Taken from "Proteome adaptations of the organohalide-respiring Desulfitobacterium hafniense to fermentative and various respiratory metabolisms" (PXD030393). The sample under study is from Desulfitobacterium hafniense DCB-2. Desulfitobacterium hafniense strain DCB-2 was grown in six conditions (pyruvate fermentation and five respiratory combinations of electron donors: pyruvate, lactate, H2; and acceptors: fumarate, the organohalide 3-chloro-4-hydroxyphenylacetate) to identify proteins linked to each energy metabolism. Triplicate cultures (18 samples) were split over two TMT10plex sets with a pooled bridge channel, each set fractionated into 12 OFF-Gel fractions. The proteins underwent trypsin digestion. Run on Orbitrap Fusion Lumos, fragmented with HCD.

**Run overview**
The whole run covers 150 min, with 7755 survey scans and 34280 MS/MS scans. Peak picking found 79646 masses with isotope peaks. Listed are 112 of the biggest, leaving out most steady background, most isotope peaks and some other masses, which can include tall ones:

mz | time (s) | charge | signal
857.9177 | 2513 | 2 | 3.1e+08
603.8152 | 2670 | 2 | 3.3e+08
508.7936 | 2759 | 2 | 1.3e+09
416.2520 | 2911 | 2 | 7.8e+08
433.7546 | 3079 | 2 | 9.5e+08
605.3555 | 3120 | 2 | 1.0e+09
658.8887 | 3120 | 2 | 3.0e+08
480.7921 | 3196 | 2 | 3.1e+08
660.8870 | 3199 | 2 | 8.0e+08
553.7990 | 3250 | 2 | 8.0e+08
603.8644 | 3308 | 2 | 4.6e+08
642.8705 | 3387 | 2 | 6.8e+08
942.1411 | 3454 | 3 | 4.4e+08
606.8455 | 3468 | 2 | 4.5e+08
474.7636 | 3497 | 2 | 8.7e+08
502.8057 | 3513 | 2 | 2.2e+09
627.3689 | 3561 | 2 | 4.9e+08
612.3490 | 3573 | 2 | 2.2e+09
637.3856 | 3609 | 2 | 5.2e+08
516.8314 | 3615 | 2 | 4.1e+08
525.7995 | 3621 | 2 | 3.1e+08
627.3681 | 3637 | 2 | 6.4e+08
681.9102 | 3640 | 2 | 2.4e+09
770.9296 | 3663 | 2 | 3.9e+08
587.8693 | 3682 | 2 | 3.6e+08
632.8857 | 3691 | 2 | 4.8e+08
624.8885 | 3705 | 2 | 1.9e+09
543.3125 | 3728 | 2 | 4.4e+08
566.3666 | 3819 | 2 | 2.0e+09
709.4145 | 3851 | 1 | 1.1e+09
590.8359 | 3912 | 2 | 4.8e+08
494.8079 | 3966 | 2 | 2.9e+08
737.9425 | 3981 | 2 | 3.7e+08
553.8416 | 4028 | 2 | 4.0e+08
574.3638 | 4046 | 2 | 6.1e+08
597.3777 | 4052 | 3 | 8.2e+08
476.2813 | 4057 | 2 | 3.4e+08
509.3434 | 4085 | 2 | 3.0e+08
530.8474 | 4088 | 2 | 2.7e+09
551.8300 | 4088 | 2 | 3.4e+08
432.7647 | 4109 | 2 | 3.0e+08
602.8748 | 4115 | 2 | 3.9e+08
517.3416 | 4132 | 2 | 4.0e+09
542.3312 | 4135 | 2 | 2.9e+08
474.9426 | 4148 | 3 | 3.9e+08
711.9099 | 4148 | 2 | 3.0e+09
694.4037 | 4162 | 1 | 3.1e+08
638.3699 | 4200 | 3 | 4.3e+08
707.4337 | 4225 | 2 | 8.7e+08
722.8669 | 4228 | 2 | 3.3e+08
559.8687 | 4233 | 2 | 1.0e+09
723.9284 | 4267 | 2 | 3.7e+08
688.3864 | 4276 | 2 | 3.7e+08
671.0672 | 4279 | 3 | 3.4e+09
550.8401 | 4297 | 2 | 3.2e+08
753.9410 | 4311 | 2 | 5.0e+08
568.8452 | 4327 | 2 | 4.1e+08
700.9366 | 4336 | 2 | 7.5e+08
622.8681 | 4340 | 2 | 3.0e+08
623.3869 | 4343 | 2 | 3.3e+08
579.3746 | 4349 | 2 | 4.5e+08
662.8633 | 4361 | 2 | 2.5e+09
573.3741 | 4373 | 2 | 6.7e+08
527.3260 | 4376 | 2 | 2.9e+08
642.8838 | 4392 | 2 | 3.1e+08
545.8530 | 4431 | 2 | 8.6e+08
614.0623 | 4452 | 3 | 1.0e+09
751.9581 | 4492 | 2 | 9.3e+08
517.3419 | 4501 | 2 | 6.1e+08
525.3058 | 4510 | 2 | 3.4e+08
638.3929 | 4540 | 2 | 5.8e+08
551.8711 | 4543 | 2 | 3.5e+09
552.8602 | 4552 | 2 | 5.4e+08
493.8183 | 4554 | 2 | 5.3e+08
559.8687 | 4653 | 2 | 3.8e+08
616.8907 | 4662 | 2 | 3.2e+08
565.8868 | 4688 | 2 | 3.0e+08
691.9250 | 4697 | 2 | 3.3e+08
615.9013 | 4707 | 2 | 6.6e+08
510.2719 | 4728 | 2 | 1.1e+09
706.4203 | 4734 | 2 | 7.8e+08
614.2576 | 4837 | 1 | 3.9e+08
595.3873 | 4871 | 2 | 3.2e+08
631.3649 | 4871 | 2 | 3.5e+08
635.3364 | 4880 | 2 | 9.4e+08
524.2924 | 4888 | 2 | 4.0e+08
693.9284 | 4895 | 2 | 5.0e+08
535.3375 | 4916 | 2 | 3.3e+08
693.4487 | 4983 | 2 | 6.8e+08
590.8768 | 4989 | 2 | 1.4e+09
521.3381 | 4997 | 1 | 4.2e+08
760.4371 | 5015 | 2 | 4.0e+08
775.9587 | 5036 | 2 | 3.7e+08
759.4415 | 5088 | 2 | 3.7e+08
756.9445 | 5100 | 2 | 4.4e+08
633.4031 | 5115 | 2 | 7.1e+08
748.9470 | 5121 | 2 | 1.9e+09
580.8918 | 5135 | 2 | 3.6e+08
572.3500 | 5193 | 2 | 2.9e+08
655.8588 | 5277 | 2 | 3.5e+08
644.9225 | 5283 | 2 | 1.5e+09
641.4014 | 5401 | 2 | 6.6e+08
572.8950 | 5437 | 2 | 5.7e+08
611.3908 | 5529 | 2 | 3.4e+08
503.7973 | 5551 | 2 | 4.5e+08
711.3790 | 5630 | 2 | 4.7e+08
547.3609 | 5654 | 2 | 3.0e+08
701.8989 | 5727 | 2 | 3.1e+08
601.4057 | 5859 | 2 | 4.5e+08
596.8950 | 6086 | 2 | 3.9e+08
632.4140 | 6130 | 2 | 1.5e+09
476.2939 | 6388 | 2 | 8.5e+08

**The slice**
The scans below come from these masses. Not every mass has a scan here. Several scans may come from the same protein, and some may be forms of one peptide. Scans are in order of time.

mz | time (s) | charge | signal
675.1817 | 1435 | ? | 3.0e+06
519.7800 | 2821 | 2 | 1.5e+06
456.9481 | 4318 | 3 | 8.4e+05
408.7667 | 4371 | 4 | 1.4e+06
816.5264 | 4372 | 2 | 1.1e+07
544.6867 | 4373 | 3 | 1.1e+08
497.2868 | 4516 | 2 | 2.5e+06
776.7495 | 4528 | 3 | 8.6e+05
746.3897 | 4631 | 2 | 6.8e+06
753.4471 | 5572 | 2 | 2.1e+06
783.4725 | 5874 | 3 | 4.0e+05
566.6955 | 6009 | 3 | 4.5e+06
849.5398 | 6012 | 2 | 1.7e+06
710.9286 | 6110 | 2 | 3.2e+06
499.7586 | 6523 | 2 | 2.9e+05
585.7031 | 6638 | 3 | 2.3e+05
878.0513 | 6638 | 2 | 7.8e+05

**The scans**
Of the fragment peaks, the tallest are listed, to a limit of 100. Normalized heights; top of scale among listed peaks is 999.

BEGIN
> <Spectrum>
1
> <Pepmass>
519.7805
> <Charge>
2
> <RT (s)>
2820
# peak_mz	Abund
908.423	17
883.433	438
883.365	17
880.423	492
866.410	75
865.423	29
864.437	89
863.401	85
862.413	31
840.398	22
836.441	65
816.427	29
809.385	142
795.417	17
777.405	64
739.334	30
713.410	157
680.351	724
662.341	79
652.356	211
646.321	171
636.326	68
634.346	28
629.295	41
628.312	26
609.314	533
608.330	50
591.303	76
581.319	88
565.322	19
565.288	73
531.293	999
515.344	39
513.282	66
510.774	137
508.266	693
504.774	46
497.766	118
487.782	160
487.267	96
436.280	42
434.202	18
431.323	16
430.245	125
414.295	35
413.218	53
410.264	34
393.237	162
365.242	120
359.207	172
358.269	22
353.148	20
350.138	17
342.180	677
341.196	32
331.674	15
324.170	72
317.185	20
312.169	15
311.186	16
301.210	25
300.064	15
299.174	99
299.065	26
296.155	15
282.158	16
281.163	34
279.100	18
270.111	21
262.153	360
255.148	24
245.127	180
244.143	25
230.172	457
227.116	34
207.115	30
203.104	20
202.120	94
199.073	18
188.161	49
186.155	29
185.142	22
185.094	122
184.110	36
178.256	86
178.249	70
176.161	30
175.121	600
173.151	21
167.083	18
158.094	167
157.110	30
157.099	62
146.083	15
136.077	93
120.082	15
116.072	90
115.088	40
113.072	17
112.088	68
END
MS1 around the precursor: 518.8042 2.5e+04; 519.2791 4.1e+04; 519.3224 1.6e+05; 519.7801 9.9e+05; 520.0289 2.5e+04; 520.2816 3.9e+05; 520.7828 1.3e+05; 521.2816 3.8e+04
Fragment matches:
immonium R-NH3	112.088
immonium Y	136.077
int PS-CO	157.099
y1-H2O+	157.110
y1-NH3+	158.094
int PS-H2O	167.083
y1+	175.121
int PS	185.094
y4-NH3++	207.115
intact tag	230.172
y2-H2O+	244.143
y2-NH3+	245.127
y2+	262.153
y3-H2O+	341.196
y3-NH3+	342.180
y3+	359.207
a1+	365.242
b1+	393.237
y4-NH3+	413.218
y4+	430.245
b2+	508.266
precursor-H2O++	510.774
y5-H2O+	513.282
y5+	531.293
a3+	581.319
b3-H2O+	591.303
b3+	609.314
y6-H2O+	628.312
y6-NH3+	629.295
y6+	646.321
a4+	652.356
b4-H2O+	662.341
b4+	680.351
b5+	777.405
a6+	836.441
b6+	864.437
Peptide call: [+229.1629]-YDTAPSR 99%
From: Stage 0 sporulation protein A homolog (Dhaf_3021, B8FZY3)

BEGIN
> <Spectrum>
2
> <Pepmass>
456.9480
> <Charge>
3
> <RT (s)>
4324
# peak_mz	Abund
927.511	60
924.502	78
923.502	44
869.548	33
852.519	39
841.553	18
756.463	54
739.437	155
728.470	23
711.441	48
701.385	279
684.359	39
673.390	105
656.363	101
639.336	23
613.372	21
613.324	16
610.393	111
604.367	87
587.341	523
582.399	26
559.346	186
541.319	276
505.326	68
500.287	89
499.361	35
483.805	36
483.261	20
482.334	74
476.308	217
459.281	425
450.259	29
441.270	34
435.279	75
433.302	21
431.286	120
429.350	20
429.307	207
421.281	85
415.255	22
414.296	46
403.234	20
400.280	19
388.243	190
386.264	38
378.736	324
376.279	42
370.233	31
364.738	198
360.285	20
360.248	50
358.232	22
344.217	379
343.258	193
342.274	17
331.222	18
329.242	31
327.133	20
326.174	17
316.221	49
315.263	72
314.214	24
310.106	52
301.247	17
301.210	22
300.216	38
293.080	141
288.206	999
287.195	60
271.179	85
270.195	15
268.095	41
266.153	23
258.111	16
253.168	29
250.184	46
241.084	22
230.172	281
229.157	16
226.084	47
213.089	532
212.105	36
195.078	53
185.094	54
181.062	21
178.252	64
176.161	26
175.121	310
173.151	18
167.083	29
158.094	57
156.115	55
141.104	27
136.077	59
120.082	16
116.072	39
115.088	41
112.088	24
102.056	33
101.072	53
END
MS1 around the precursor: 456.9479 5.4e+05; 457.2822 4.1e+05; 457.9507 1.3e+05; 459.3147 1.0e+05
Fragment matches:
immonium Q	101.072
immonium E	102.056
immonium R-NH3	112.088
y1-NH3+	158.094
y1+	175.121
intact tag	230.172
b2++	250.184
y2-H2O+	270.195
y2-NH3+	271.179
y2+	288.206
b3++	314.214
a1+	315.263
int IPD	326.174
b1+	343.258
b4++	378.736
y3+	403.234
b5++	435.279
b2-NH3+	482.334
y4-NH3+	483.261
b6++	483.805
b2+	499.361
y4+	500.287
b7++	541.319
b3-NH3+	610.393
y5+	613.372
a4+	728.470
b4-NH3+	739.437
b4+	756.463
a5+	841.553
b5-NH3+	852.519
b5+	869.548
Peptide call: [+229.1629]-LRQEIPDIR 99%
From: Ribosomal protein uS12 methylthiotransferase RimO (rimO, Q24W37)

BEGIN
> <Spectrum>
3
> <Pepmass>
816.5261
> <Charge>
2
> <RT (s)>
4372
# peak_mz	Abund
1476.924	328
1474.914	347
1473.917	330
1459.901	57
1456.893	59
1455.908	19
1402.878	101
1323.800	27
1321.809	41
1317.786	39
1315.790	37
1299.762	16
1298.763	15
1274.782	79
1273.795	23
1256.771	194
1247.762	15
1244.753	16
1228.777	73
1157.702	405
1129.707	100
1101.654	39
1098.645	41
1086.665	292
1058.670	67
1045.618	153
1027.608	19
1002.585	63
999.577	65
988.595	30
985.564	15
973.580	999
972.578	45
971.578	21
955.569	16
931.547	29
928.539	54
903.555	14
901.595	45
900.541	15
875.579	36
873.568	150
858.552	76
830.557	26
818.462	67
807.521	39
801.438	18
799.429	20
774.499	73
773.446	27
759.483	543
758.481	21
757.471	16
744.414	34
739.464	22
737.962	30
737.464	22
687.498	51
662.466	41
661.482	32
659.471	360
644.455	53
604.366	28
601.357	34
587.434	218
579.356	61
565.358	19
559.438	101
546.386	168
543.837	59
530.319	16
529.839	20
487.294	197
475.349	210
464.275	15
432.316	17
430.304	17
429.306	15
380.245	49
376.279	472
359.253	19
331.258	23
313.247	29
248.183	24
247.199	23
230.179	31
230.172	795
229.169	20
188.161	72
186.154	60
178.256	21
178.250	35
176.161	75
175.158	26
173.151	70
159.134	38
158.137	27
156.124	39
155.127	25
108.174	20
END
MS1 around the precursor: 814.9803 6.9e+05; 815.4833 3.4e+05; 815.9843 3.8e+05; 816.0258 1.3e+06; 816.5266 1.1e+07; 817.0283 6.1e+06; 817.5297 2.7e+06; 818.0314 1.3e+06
Fragment matches:
intact tag	230.172
y1-NH3+	359.253
y1+	376.279
y2+	475.349
b5++	487.294
b6++	543.837
y3+	546.386
a1+	559.438
b7++	579.356
b1+	587.434
b2+	644.455
y4+	659.471
y5-NH3+	757.471
b3+	759.483
y5+	774.499
precursor-H2O++	807.521
a4+	830.557
b4+	858.552
y6+	873.568
b5-H2O+	955.569
y7-NH3+	971.578
b5+	973.580
y7+	988.595
y8-H2O+	1027.608
y8+	1045.618
a6+	1058.670
b6+	1086.665
a7+	1129.707
b7+	1157.702
a8+	1228.777
b8+	1256.771
Peptide call: [+229.1629]-K[+229.1629]GDVDLAVK[+229.1629] 99%
From: Peptide-binding protein (Dhaf_0254, B8G0Q3)

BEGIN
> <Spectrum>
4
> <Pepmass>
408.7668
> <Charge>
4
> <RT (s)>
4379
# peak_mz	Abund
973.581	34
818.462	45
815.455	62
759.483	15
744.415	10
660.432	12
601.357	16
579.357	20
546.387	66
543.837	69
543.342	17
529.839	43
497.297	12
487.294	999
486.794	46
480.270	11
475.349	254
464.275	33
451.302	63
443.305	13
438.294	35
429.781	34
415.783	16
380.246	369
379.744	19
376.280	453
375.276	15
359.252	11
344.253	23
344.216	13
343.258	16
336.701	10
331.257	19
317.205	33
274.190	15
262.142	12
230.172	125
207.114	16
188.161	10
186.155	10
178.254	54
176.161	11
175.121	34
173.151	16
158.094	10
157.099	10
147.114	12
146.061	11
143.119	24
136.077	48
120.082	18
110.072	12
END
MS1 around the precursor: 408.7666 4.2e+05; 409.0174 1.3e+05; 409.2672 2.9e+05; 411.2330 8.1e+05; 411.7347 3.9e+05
Same neutral mass as scan 3, in a different charge state and at about the same time. Recurring here: that scan's b3+, b5+, b5++, b6++, b7++, y1+, y2+ and y3+.
Fragment matches:
intact tag	230.172
y1-NH3+	359.252
y1+	376.280
b3++	380.246
b4++	429.781
y2+	475.349
b5++	487.294
b6++	543.837
y3+	546.387
b7++	579.357
b3+	759.483
b5+	973.581
Peptide call: [+229.1629]-K[+229.1629]GDVDLAVK[+229.1629] 99%
From: Peptide-binding protein (Dhaf_0254, B8G0Q3)

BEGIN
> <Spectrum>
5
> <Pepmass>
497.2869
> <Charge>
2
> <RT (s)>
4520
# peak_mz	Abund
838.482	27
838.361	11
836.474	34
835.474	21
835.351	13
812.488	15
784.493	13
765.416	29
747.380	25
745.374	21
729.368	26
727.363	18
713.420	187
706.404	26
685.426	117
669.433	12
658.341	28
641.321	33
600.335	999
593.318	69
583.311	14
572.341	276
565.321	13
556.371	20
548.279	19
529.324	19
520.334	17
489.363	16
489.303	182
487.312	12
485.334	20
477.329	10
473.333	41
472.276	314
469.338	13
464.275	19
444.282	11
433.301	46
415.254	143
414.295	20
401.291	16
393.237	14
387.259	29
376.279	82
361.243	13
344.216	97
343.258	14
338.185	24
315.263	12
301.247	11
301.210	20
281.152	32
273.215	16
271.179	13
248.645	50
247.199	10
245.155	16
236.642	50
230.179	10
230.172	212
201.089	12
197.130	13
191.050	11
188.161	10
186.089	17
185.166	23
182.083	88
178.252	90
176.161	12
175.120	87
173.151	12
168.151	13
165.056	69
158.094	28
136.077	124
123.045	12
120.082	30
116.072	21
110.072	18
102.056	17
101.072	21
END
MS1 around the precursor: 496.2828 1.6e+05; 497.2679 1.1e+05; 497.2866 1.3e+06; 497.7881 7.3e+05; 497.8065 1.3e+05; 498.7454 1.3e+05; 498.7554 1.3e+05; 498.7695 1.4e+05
Fragment matches:
immonium Q	101.072
immonium Y	136.077
int GQ-CO	158.094
y1+	182.083
int GQ	186.089
intact tag	230.172
y2+	281.152
b1+	344.216
a2+	387.259
b2+	415.254
a3+	444.282
b3+	472.276
a4+	572.341
b4-NH3+	583.311
b4+	600.335
a5+	685.426
b5+	713.420
a6+	784.493
b6+	812.488
Peptide call: [+229.1629]-NAGQIVY 98%
From: Flagellar hook protein FlgE (Dhaf_4124, B8FTP1)

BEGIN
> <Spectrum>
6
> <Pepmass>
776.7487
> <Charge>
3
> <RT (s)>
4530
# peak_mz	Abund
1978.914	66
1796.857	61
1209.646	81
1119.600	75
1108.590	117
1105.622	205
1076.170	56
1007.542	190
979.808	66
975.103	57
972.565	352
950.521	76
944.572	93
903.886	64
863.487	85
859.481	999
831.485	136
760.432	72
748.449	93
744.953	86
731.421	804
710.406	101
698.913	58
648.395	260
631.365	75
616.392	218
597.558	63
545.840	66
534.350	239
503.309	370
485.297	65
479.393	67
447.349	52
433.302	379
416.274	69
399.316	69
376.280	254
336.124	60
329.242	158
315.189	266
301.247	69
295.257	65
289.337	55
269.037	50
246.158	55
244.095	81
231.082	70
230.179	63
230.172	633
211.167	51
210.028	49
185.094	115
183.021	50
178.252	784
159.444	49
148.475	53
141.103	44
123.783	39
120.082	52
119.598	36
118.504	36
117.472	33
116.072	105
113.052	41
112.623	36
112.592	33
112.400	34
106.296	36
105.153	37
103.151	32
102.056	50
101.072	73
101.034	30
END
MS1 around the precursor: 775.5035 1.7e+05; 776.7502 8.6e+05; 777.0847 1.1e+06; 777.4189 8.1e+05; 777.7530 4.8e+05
Fragment matches:
immonium Q	101.072
intact tag	230.172
int DQ	244.095
a1+	301.247
b1+	329.242
y1+	376.280
b2+	416.274
y2+	433.302
b3-H2O+	485.297
b3+	503.309
y3+	534.350
b4+	616.392
y4-NH3+	631.365
y4+	648.395
b5+	731.421
a6+	831.485
b6+	859.481
y6+	863.487
a7+	944.572
y7+	950.521
b7+	972.565
y8+	1007.542
y9+	1108.590
b8+	1119.600
y10+	1209.646
Peptide call: [+229.1629]-VSSIDQIM[+15.9949]TTGSSQNTGK[+229.1629] 99%
From: Flagellar hook protein FlgE (Dhaf_4124, B8FTP1)

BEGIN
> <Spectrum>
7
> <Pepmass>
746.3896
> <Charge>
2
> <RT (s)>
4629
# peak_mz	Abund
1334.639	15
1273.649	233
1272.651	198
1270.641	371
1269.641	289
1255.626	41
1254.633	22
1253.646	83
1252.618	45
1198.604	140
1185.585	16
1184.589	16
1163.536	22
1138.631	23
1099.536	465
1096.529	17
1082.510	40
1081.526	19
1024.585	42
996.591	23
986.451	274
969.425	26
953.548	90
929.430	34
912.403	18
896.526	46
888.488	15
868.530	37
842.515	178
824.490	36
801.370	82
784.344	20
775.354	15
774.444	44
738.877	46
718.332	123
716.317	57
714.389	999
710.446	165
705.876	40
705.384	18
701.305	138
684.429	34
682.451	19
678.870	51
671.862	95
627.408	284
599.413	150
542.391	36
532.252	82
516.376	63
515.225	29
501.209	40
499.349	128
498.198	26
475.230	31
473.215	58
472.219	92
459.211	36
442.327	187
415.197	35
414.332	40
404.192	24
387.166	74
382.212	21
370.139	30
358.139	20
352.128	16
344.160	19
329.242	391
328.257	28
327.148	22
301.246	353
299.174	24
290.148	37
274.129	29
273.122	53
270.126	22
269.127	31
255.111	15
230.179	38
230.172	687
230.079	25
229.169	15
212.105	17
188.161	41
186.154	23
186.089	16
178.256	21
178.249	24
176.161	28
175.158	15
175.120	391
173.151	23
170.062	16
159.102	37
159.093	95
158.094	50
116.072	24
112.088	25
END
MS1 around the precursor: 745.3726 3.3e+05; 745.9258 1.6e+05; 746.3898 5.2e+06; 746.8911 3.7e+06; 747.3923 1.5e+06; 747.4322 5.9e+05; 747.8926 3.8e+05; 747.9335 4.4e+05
Fragment matches:
immonium R-NH3	112.088
y1-NH3+	158.094
immonium W	159.093
y1+	175.120
intact tag	230.172
y2-NH3+	273.122
y2+	290.148
int LGQ	299.174
a1+	301.246
b1+	329.242
int GAND	358.139
y3-NH3+	387.166
y3+	404.192
a2+	414.332
b2+	442.327
y4+	475.230
b3+	499.349
y5-NH3+	515.225
y5+	532.252
a4+	599.413
b4+	627.408
y6-NH3+	701.305
b5-CH4SO+	710.446
precursor-CH4SO++	714.389
y6+	718.332
b5+	774.444
y7-CH4SO+	801.370
b6-CH4SO+	896.526
y8-CH4SO+	929.430
b7-CH4SO+	953.548
y9-CH4SO+	986.451
b8-CH4SO+	1024.585
y10-CH4SO+	1099.536
b9-CH4SO+	1138.631
y10+	1163.536
Peptide call: [+229.1629]-VLGQM[+15.9949]WGANDR 99%
From: Flagellar hook protein FlgE (Dhaf_4124, B8FTP1)

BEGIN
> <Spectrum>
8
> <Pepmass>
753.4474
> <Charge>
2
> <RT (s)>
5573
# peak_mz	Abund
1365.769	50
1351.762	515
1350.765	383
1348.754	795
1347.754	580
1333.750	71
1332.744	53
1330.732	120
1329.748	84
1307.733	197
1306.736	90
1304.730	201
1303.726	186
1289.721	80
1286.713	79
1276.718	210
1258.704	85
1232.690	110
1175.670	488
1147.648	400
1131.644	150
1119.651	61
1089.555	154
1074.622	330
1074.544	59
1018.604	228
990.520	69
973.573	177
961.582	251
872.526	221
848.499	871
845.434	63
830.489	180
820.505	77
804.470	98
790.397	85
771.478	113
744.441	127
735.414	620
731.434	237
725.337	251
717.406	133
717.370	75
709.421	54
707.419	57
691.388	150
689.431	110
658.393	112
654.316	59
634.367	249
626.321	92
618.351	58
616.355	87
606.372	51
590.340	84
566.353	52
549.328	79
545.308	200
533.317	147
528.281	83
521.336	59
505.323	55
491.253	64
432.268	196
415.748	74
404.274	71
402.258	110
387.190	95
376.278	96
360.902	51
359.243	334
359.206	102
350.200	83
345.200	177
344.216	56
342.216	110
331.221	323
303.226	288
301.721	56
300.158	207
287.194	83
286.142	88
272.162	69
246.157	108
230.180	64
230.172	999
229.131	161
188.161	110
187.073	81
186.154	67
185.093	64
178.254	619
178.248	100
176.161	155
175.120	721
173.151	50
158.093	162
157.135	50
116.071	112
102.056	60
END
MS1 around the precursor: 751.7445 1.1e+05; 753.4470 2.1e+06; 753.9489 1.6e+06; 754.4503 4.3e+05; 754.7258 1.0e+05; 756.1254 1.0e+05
Fragment matches:
immonium E	102.056
y1-NH3+	158.093
y1+	175.120
int GE	187.073
y2-NH3+	229.131
intact tag	230.172
y2+	246.157
int IGE	300.158
a1+	303.226
b1+	331.221
y3-NH3+	342.216
y3+	359.243
a2+	404.274
b2+	432.268
a3+	505.323
y5-NH3+	528.281
b3+	533.317
y5+	545.308
a4+	606.372
b4-H2O+	616.355
b4+	634.367
y6+	658.393
a5+	707.419
b5-H2O+	717.406
b5+	735.414
precursor-H2O++	744.441
y7+	771.478
a6+	820.505
b6-H2O+	830.489
b6+	848.499
y8+	872.526
b7+	961.582
y9+	973.573
b8+	1018.604
y10+	1074.622
a9+	1119.651
b9+	1147.648
y11+	1175.670
Peptide call: [+229.1629]-TTTTTLIGELAR 99%
From: UDP-N-acetylmuramoylalanine--D-glutamate ligase (murD, B8FT58)

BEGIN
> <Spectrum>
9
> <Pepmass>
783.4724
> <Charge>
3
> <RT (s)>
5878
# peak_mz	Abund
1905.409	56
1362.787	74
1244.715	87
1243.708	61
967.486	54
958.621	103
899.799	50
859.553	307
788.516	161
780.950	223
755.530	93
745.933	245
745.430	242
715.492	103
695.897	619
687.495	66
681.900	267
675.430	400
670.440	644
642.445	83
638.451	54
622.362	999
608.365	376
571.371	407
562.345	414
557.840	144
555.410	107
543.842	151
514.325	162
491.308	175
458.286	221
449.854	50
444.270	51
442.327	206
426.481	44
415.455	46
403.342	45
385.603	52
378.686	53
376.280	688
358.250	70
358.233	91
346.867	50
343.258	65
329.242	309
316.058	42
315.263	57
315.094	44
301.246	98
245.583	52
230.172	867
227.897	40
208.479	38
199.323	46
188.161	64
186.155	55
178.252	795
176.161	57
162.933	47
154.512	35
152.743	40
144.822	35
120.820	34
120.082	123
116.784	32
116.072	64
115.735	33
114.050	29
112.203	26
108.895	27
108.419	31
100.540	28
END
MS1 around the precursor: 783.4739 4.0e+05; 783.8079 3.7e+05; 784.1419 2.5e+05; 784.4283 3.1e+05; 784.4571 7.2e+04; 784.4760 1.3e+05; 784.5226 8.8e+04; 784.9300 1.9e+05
Fragment matches:
immonium F	120.082
intact tag	230.172
b1+	358.233
b2++	358.250
y1+	376.280
y2+	491.308
b5++	514.325
b6++	557.840
y3+	562.345
b7++	622.362
y4+	675.430
a2+	687.495
b8++	695.897
b2+	715.492
b9++	745.430
b9++ 13C	745.933
b10++	780.950
y5+	788.516
y6+	859.553
y7+	958.621
b7+	1243.708
b7+ 13C	1244.715
Peptide call: [+229.1629]-QK[+229.1629]PTNSEFVALLADK[+229.1629] 99%
From: Stage 0 sporulation protein A homolog (Dhaf_3021, B8FZY3)

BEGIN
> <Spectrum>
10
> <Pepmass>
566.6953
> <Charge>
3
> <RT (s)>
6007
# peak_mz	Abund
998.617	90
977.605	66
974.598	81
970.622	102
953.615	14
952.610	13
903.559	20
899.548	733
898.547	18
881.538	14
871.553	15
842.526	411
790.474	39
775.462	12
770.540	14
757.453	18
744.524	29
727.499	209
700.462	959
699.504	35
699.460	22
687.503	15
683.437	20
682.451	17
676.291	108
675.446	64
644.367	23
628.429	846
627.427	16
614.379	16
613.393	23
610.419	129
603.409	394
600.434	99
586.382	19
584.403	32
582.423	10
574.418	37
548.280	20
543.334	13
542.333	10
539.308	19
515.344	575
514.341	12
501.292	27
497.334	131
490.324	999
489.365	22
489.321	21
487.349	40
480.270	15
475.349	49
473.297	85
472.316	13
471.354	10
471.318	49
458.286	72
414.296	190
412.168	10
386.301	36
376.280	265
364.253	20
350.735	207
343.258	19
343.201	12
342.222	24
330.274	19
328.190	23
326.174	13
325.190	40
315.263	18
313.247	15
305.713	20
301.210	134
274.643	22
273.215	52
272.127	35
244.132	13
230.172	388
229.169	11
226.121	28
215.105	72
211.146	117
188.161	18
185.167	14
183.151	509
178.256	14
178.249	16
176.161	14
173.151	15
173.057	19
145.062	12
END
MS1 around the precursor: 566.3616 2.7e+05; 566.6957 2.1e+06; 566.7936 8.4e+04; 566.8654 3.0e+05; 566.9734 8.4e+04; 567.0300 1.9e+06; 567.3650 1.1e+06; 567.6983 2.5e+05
Fragment matches:
int DG-CO	145.062
int DG	173.057
int PI-CO	183.151
int PI	211.146
int VD	215.105
intact tag	230.172
int VDG	272.127
a1+	273.215
b1+	301.210
int PIN	325.190
int LVD	328.190
y4-NH3++	342.222
y4++	350.735
y1+	376.280
a2+	386.301
b2+	414.296
y2-H2O+	472.316
y2-NH3+	473.297
a3+	487.349
y2+	490.324
b3-H2O+	497.334
b3+	515.344
y3-NH3+	586.382
a4+	600.434
y3+	603.409
b4-H2O+	610.419
b4+	628.429
y4-H2O+	682.451
y4-NH3+	683.437
a5+	699.504
y4+	700.462
b5+	727.499
b6+	842.526
a7+	871.553
b7-H2O+	881.538
b7+	899.548
a8+	970.622
b8+	998.617
Peptide call: [+229.1629]-ALTLVDGVPINK[+229.1629] 99%
From: Branched-chain-amino-acid aminotransferase (ilvE, B8FU94)

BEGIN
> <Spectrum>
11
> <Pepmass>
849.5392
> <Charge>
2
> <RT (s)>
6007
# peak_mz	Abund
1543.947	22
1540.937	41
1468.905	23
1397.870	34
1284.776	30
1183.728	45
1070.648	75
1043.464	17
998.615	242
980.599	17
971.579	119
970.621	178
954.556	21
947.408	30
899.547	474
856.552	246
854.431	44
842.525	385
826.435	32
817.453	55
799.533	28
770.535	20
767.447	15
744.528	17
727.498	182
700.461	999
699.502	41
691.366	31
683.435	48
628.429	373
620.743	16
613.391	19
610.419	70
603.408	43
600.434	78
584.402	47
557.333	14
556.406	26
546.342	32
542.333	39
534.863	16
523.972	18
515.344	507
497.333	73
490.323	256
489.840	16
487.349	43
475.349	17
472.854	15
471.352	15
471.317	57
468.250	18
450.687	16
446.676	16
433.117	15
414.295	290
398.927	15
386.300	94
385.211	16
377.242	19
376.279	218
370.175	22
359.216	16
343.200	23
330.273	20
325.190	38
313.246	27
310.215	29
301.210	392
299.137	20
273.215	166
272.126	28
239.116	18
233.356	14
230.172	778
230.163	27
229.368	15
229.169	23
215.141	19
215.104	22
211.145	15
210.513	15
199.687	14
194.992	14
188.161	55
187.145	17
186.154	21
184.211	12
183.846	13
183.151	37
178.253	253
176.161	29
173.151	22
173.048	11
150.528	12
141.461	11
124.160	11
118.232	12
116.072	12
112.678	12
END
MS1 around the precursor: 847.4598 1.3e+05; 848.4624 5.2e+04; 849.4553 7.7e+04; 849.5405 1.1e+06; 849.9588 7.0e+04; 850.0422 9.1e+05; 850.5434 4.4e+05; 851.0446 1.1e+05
Same neutral mass as scan 10, at another charge and at about the same time. The peaks in common include scan 10's b5+, b6+, b7+, b8+, y1+, y2+, y3+ and y4+.
Fragment matches:
int PI-CO	183.151
int LT-CO	187.145
int PI	211.145
int VD	215.104
int LT	215.141
intact tag	230.172
int VDG	272.126
a1+	273.215
b1+	301.210
int VPI	310.215
int PIN	325.190
y1+	376.279
int LVDG	385.211
a2+	386.300
b2+	414.295
a3+	487.349
y2+	490.323
b3-H2O+	497.333
b3+	515.344
a4+	600.434
y3+	603.408
b4-H2O+	610.419
b4+	628.429
y4-NH3+	683.435
a5+	699.502
y4+	700.461
b5+	727.498
y5+	799.533
b6+	842.525
y6+	856.552
b7+	899.547
y7-NH3+	954.556
a8+	970.621
y7+	971.579
b8-H2O+	980.599
b8+	998.615
y8+	1070.648
y9+	1183.728
y10+	1284.776
y11+	1397.870
Peptide call: [+229.1629]-ALTLVDGVPINK[+229.1629] 99%
From: Branched-chain-amino-acid aminotransferase (ilvE, B8FU94)

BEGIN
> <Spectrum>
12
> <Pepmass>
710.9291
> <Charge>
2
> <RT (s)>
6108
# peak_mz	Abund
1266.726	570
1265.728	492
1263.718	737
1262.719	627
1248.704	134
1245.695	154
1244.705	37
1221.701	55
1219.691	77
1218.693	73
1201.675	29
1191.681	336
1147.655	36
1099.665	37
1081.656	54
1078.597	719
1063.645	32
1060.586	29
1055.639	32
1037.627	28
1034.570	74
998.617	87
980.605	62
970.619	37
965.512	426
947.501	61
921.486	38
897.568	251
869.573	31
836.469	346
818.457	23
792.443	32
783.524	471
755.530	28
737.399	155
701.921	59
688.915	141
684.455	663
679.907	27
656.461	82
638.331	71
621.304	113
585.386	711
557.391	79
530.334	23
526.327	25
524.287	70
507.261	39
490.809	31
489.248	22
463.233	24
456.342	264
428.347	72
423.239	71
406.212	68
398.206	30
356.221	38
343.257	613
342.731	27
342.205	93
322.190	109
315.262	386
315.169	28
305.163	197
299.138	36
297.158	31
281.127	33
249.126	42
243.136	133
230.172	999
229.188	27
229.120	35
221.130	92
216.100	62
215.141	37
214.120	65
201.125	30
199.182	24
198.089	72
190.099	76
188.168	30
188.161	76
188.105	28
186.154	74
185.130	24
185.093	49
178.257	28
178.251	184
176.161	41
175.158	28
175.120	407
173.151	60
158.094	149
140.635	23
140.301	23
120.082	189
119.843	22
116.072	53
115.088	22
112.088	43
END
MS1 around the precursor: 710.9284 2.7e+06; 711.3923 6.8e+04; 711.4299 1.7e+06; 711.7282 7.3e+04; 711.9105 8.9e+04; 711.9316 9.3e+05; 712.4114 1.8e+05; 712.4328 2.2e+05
Fragment matches:
immonium R-NH3	112.088
immonium F	120.082
y1-NH3+	158.094
y1+	175.120
int NT-CO	188.105
int NT-H2O	198.089
int EV-CO	201.125
int VN	214.120
int IE-CO	215.141
int NT	216.100
int TF-CO	221.130
int EV	229.120
intact tag	230.172
int IE	243.136
int TF	249.126
int VNT-H2O	297.158
y2-NH3+	305.163
int VNT	315.169
a1+	315.262
y2+	322.190
int IEV	342.205
b1+	343.257
y3-NH3+	406.212
y3+	423.239
a2+	428.347
b2+	456.342
y4-NH3+	507.261
y4+	524.287
a3+	557.391
b3+	585.386
y5-NH3+	621.304
y5+	638.331
a4+	656.461
b4+	684.455
precursor-H2O++	701.921
y6+	737.399
a5+	755.530
b5+	783.524
y7-H2O+	818.457
y7+	836.469
a6+	869.573
b6+	897.568
y8-H2O+	947.501
y8+	965.512
a7+	970.619
b7-H2O+	980.605
b7+	998.617
y9-H2O+	1060.586
y9+	1078.597
b8-H2O+	1081.656
b8+	1099.665
Peptide call: [+229.1629]-LIEVVNTTFR 99%
From: Transcriptional regulator, GntR family (Dhaf_4635, B8FXN5)

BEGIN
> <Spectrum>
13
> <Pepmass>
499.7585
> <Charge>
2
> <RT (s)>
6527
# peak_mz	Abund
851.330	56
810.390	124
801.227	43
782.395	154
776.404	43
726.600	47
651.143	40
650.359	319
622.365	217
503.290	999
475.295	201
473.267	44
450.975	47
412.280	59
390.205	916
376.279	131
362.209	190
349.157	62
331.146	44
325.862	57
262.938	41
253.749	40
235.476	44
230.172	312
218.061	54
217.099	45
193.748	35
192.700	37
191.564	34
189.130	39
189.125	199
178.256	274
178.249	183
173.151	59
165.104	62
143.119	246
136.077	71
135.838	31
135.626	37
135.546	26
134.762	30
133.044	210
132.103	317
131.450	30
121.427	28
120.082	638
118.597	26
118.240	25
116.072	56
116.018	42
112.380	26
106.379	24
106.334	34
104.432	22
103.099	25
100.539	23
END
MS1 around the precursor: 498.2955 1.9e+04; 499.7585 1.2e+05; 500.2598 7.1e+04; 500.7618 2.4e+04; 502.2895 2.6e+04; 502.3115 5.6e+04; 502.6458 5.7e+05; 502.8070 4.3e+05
Fragment matches: none
Peptide call: unassigned

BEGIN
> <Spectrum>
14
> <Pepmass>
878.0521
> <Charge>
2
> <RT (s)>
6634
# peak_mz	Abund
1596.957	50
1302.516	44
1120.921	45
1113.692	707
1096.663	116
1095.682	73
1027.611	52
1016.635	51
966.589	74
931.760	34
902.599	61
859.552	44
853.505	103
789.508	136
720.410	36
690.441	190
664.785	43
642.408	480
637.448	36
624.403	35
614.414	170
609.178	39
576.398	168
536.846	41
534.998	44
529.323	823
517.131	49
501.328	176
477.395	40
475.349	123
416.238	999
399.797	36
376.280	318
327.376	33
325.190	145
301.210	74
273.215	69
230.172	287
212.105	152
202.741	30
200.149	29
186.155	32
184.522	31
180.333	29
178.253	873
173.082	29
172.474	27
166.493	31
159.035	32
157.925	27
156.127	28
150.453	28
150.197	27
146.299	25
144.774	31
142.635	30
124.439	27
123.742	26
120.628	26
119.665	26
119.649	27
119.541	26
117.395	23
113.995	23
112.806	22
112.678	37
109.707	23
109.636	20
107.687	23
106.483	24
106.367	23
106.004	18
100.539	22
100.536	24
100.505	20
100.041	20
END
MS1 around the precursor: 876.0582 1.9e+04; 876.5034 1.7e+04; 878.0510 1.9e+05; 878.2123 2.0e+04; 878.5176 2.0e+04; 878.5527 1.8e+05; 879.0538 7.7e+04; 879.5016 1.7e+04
Fragment matches:
int PN	212.105
intact tag	230.172
a1+	273.215
b1+	301.210
int IPN	325.190
y1+	376.280
b2+	416.238
y2+	475.349
a3+	501.328
b3+	529.323
y3+	576.398
a4+	614.414
b4-H2O+	624.403
b4+	642.408
y4+	690.441
y5+	789.508
b6+	853.505
y6+	902.599
b7+	966.589
y7+	1016.635
y8-H2O+	1095.682
y8-NH3+	1096.663
y8+	1113.692
Peptide call: [+229.1629]-ADLIPNLVNTVK[+229.1629] 99%
From: LemA family protein (Dhaf_0874, B8FX51)

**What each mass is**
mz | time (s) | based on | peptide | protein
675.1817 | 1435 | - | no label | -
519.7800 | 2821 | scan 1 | [+229.1629]-YDTAPSR | Stage 0 sporulation protein A homolog (B8FZY3)
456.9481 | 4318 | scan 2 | [+229.1629]-LRQEIPDIR | rimO
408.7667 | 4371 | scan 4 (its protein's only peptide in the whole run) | [+229.1629]-K[+229.1629]GDVDLAVK[+229.1629] | Peptide-binding protein (B8G0Q3) (rests on one peptide)
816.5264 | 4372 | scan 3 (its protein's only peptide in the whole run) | [+229.1629]-K[+229.1629]GDVDLAVK[+229.1629] | Peptide-binding protein (B8G0Q3) (rests on one peptide)
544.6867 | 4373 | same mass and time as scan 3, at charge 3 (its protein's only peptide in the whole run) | [+229.1629]-K[+229.1629]GDVDLAVK[+229.1629] | Peptide-binding protein (B8G0Q3) (rests on one peptide)
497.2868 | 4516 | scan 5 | [+229.1629]-NAGQIVY | Flagellar hook protein FlgE (B8FTP1)
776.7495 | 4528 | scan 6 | [+229.1629]-VSSIDQIM[+15.9949]TTGSSQNTGK[+229.1629] | Flagellar hook protein FlgE (B8FTP1)
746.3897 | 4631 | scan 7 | [+229.1629]-VLGQM[+15.9949]WGANDR | Flagellar hook protein FlgE (B8FTP1)
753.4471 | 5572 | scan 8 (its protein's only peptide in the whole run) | [+229.1629]-TTTTTLIGELAR | murD (rests on one peptide)
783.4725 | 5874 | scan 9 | [+229.1629]-QK[+229.1629]PTNSEFVALLADK[+229.1629] | Stage 0 sporulation protein A homolog (B8FZY3)
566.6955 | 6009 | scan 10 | [+229.1629]-ALTLVDGVPINK[+229.1629] | ilvE
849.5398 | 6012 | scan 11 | [+229.1629]-ALTLVDGVPINK[+229.1629] | ilvE
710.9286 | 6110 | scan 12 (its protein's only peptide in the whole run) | [+229.1629]-LIEVVNTTFR | Transcriptional regulator, GntR family (B8FXN5) (rests on one peptide)
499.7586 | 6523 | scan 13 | no label | -
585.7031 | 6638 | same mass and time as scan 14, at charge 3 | [+229.1629]-ADLIPNLVNTVK[+229.1629] | LemA family protein (B8FX51)
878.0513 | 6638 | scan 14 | [+229.1629]-ADLIPNLVNTVK[+229.1629] | LemA family protein (B8FX51)

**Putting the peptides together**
- Scans 1 and 9: 2 peptides of Stage 0 sporulation protein A homolog (Dhaf_3021, B8FZY3). These scans cover residues 202-208 and 242-256 of its 264 residues.
- Scans 5, 6 and 7: 3 peptides of Flagellar hook protein FlgE (Dhaf_4124, B8FTP1). These scans cover residues 73-90, 106-112 and 135-145 of its 426 residues.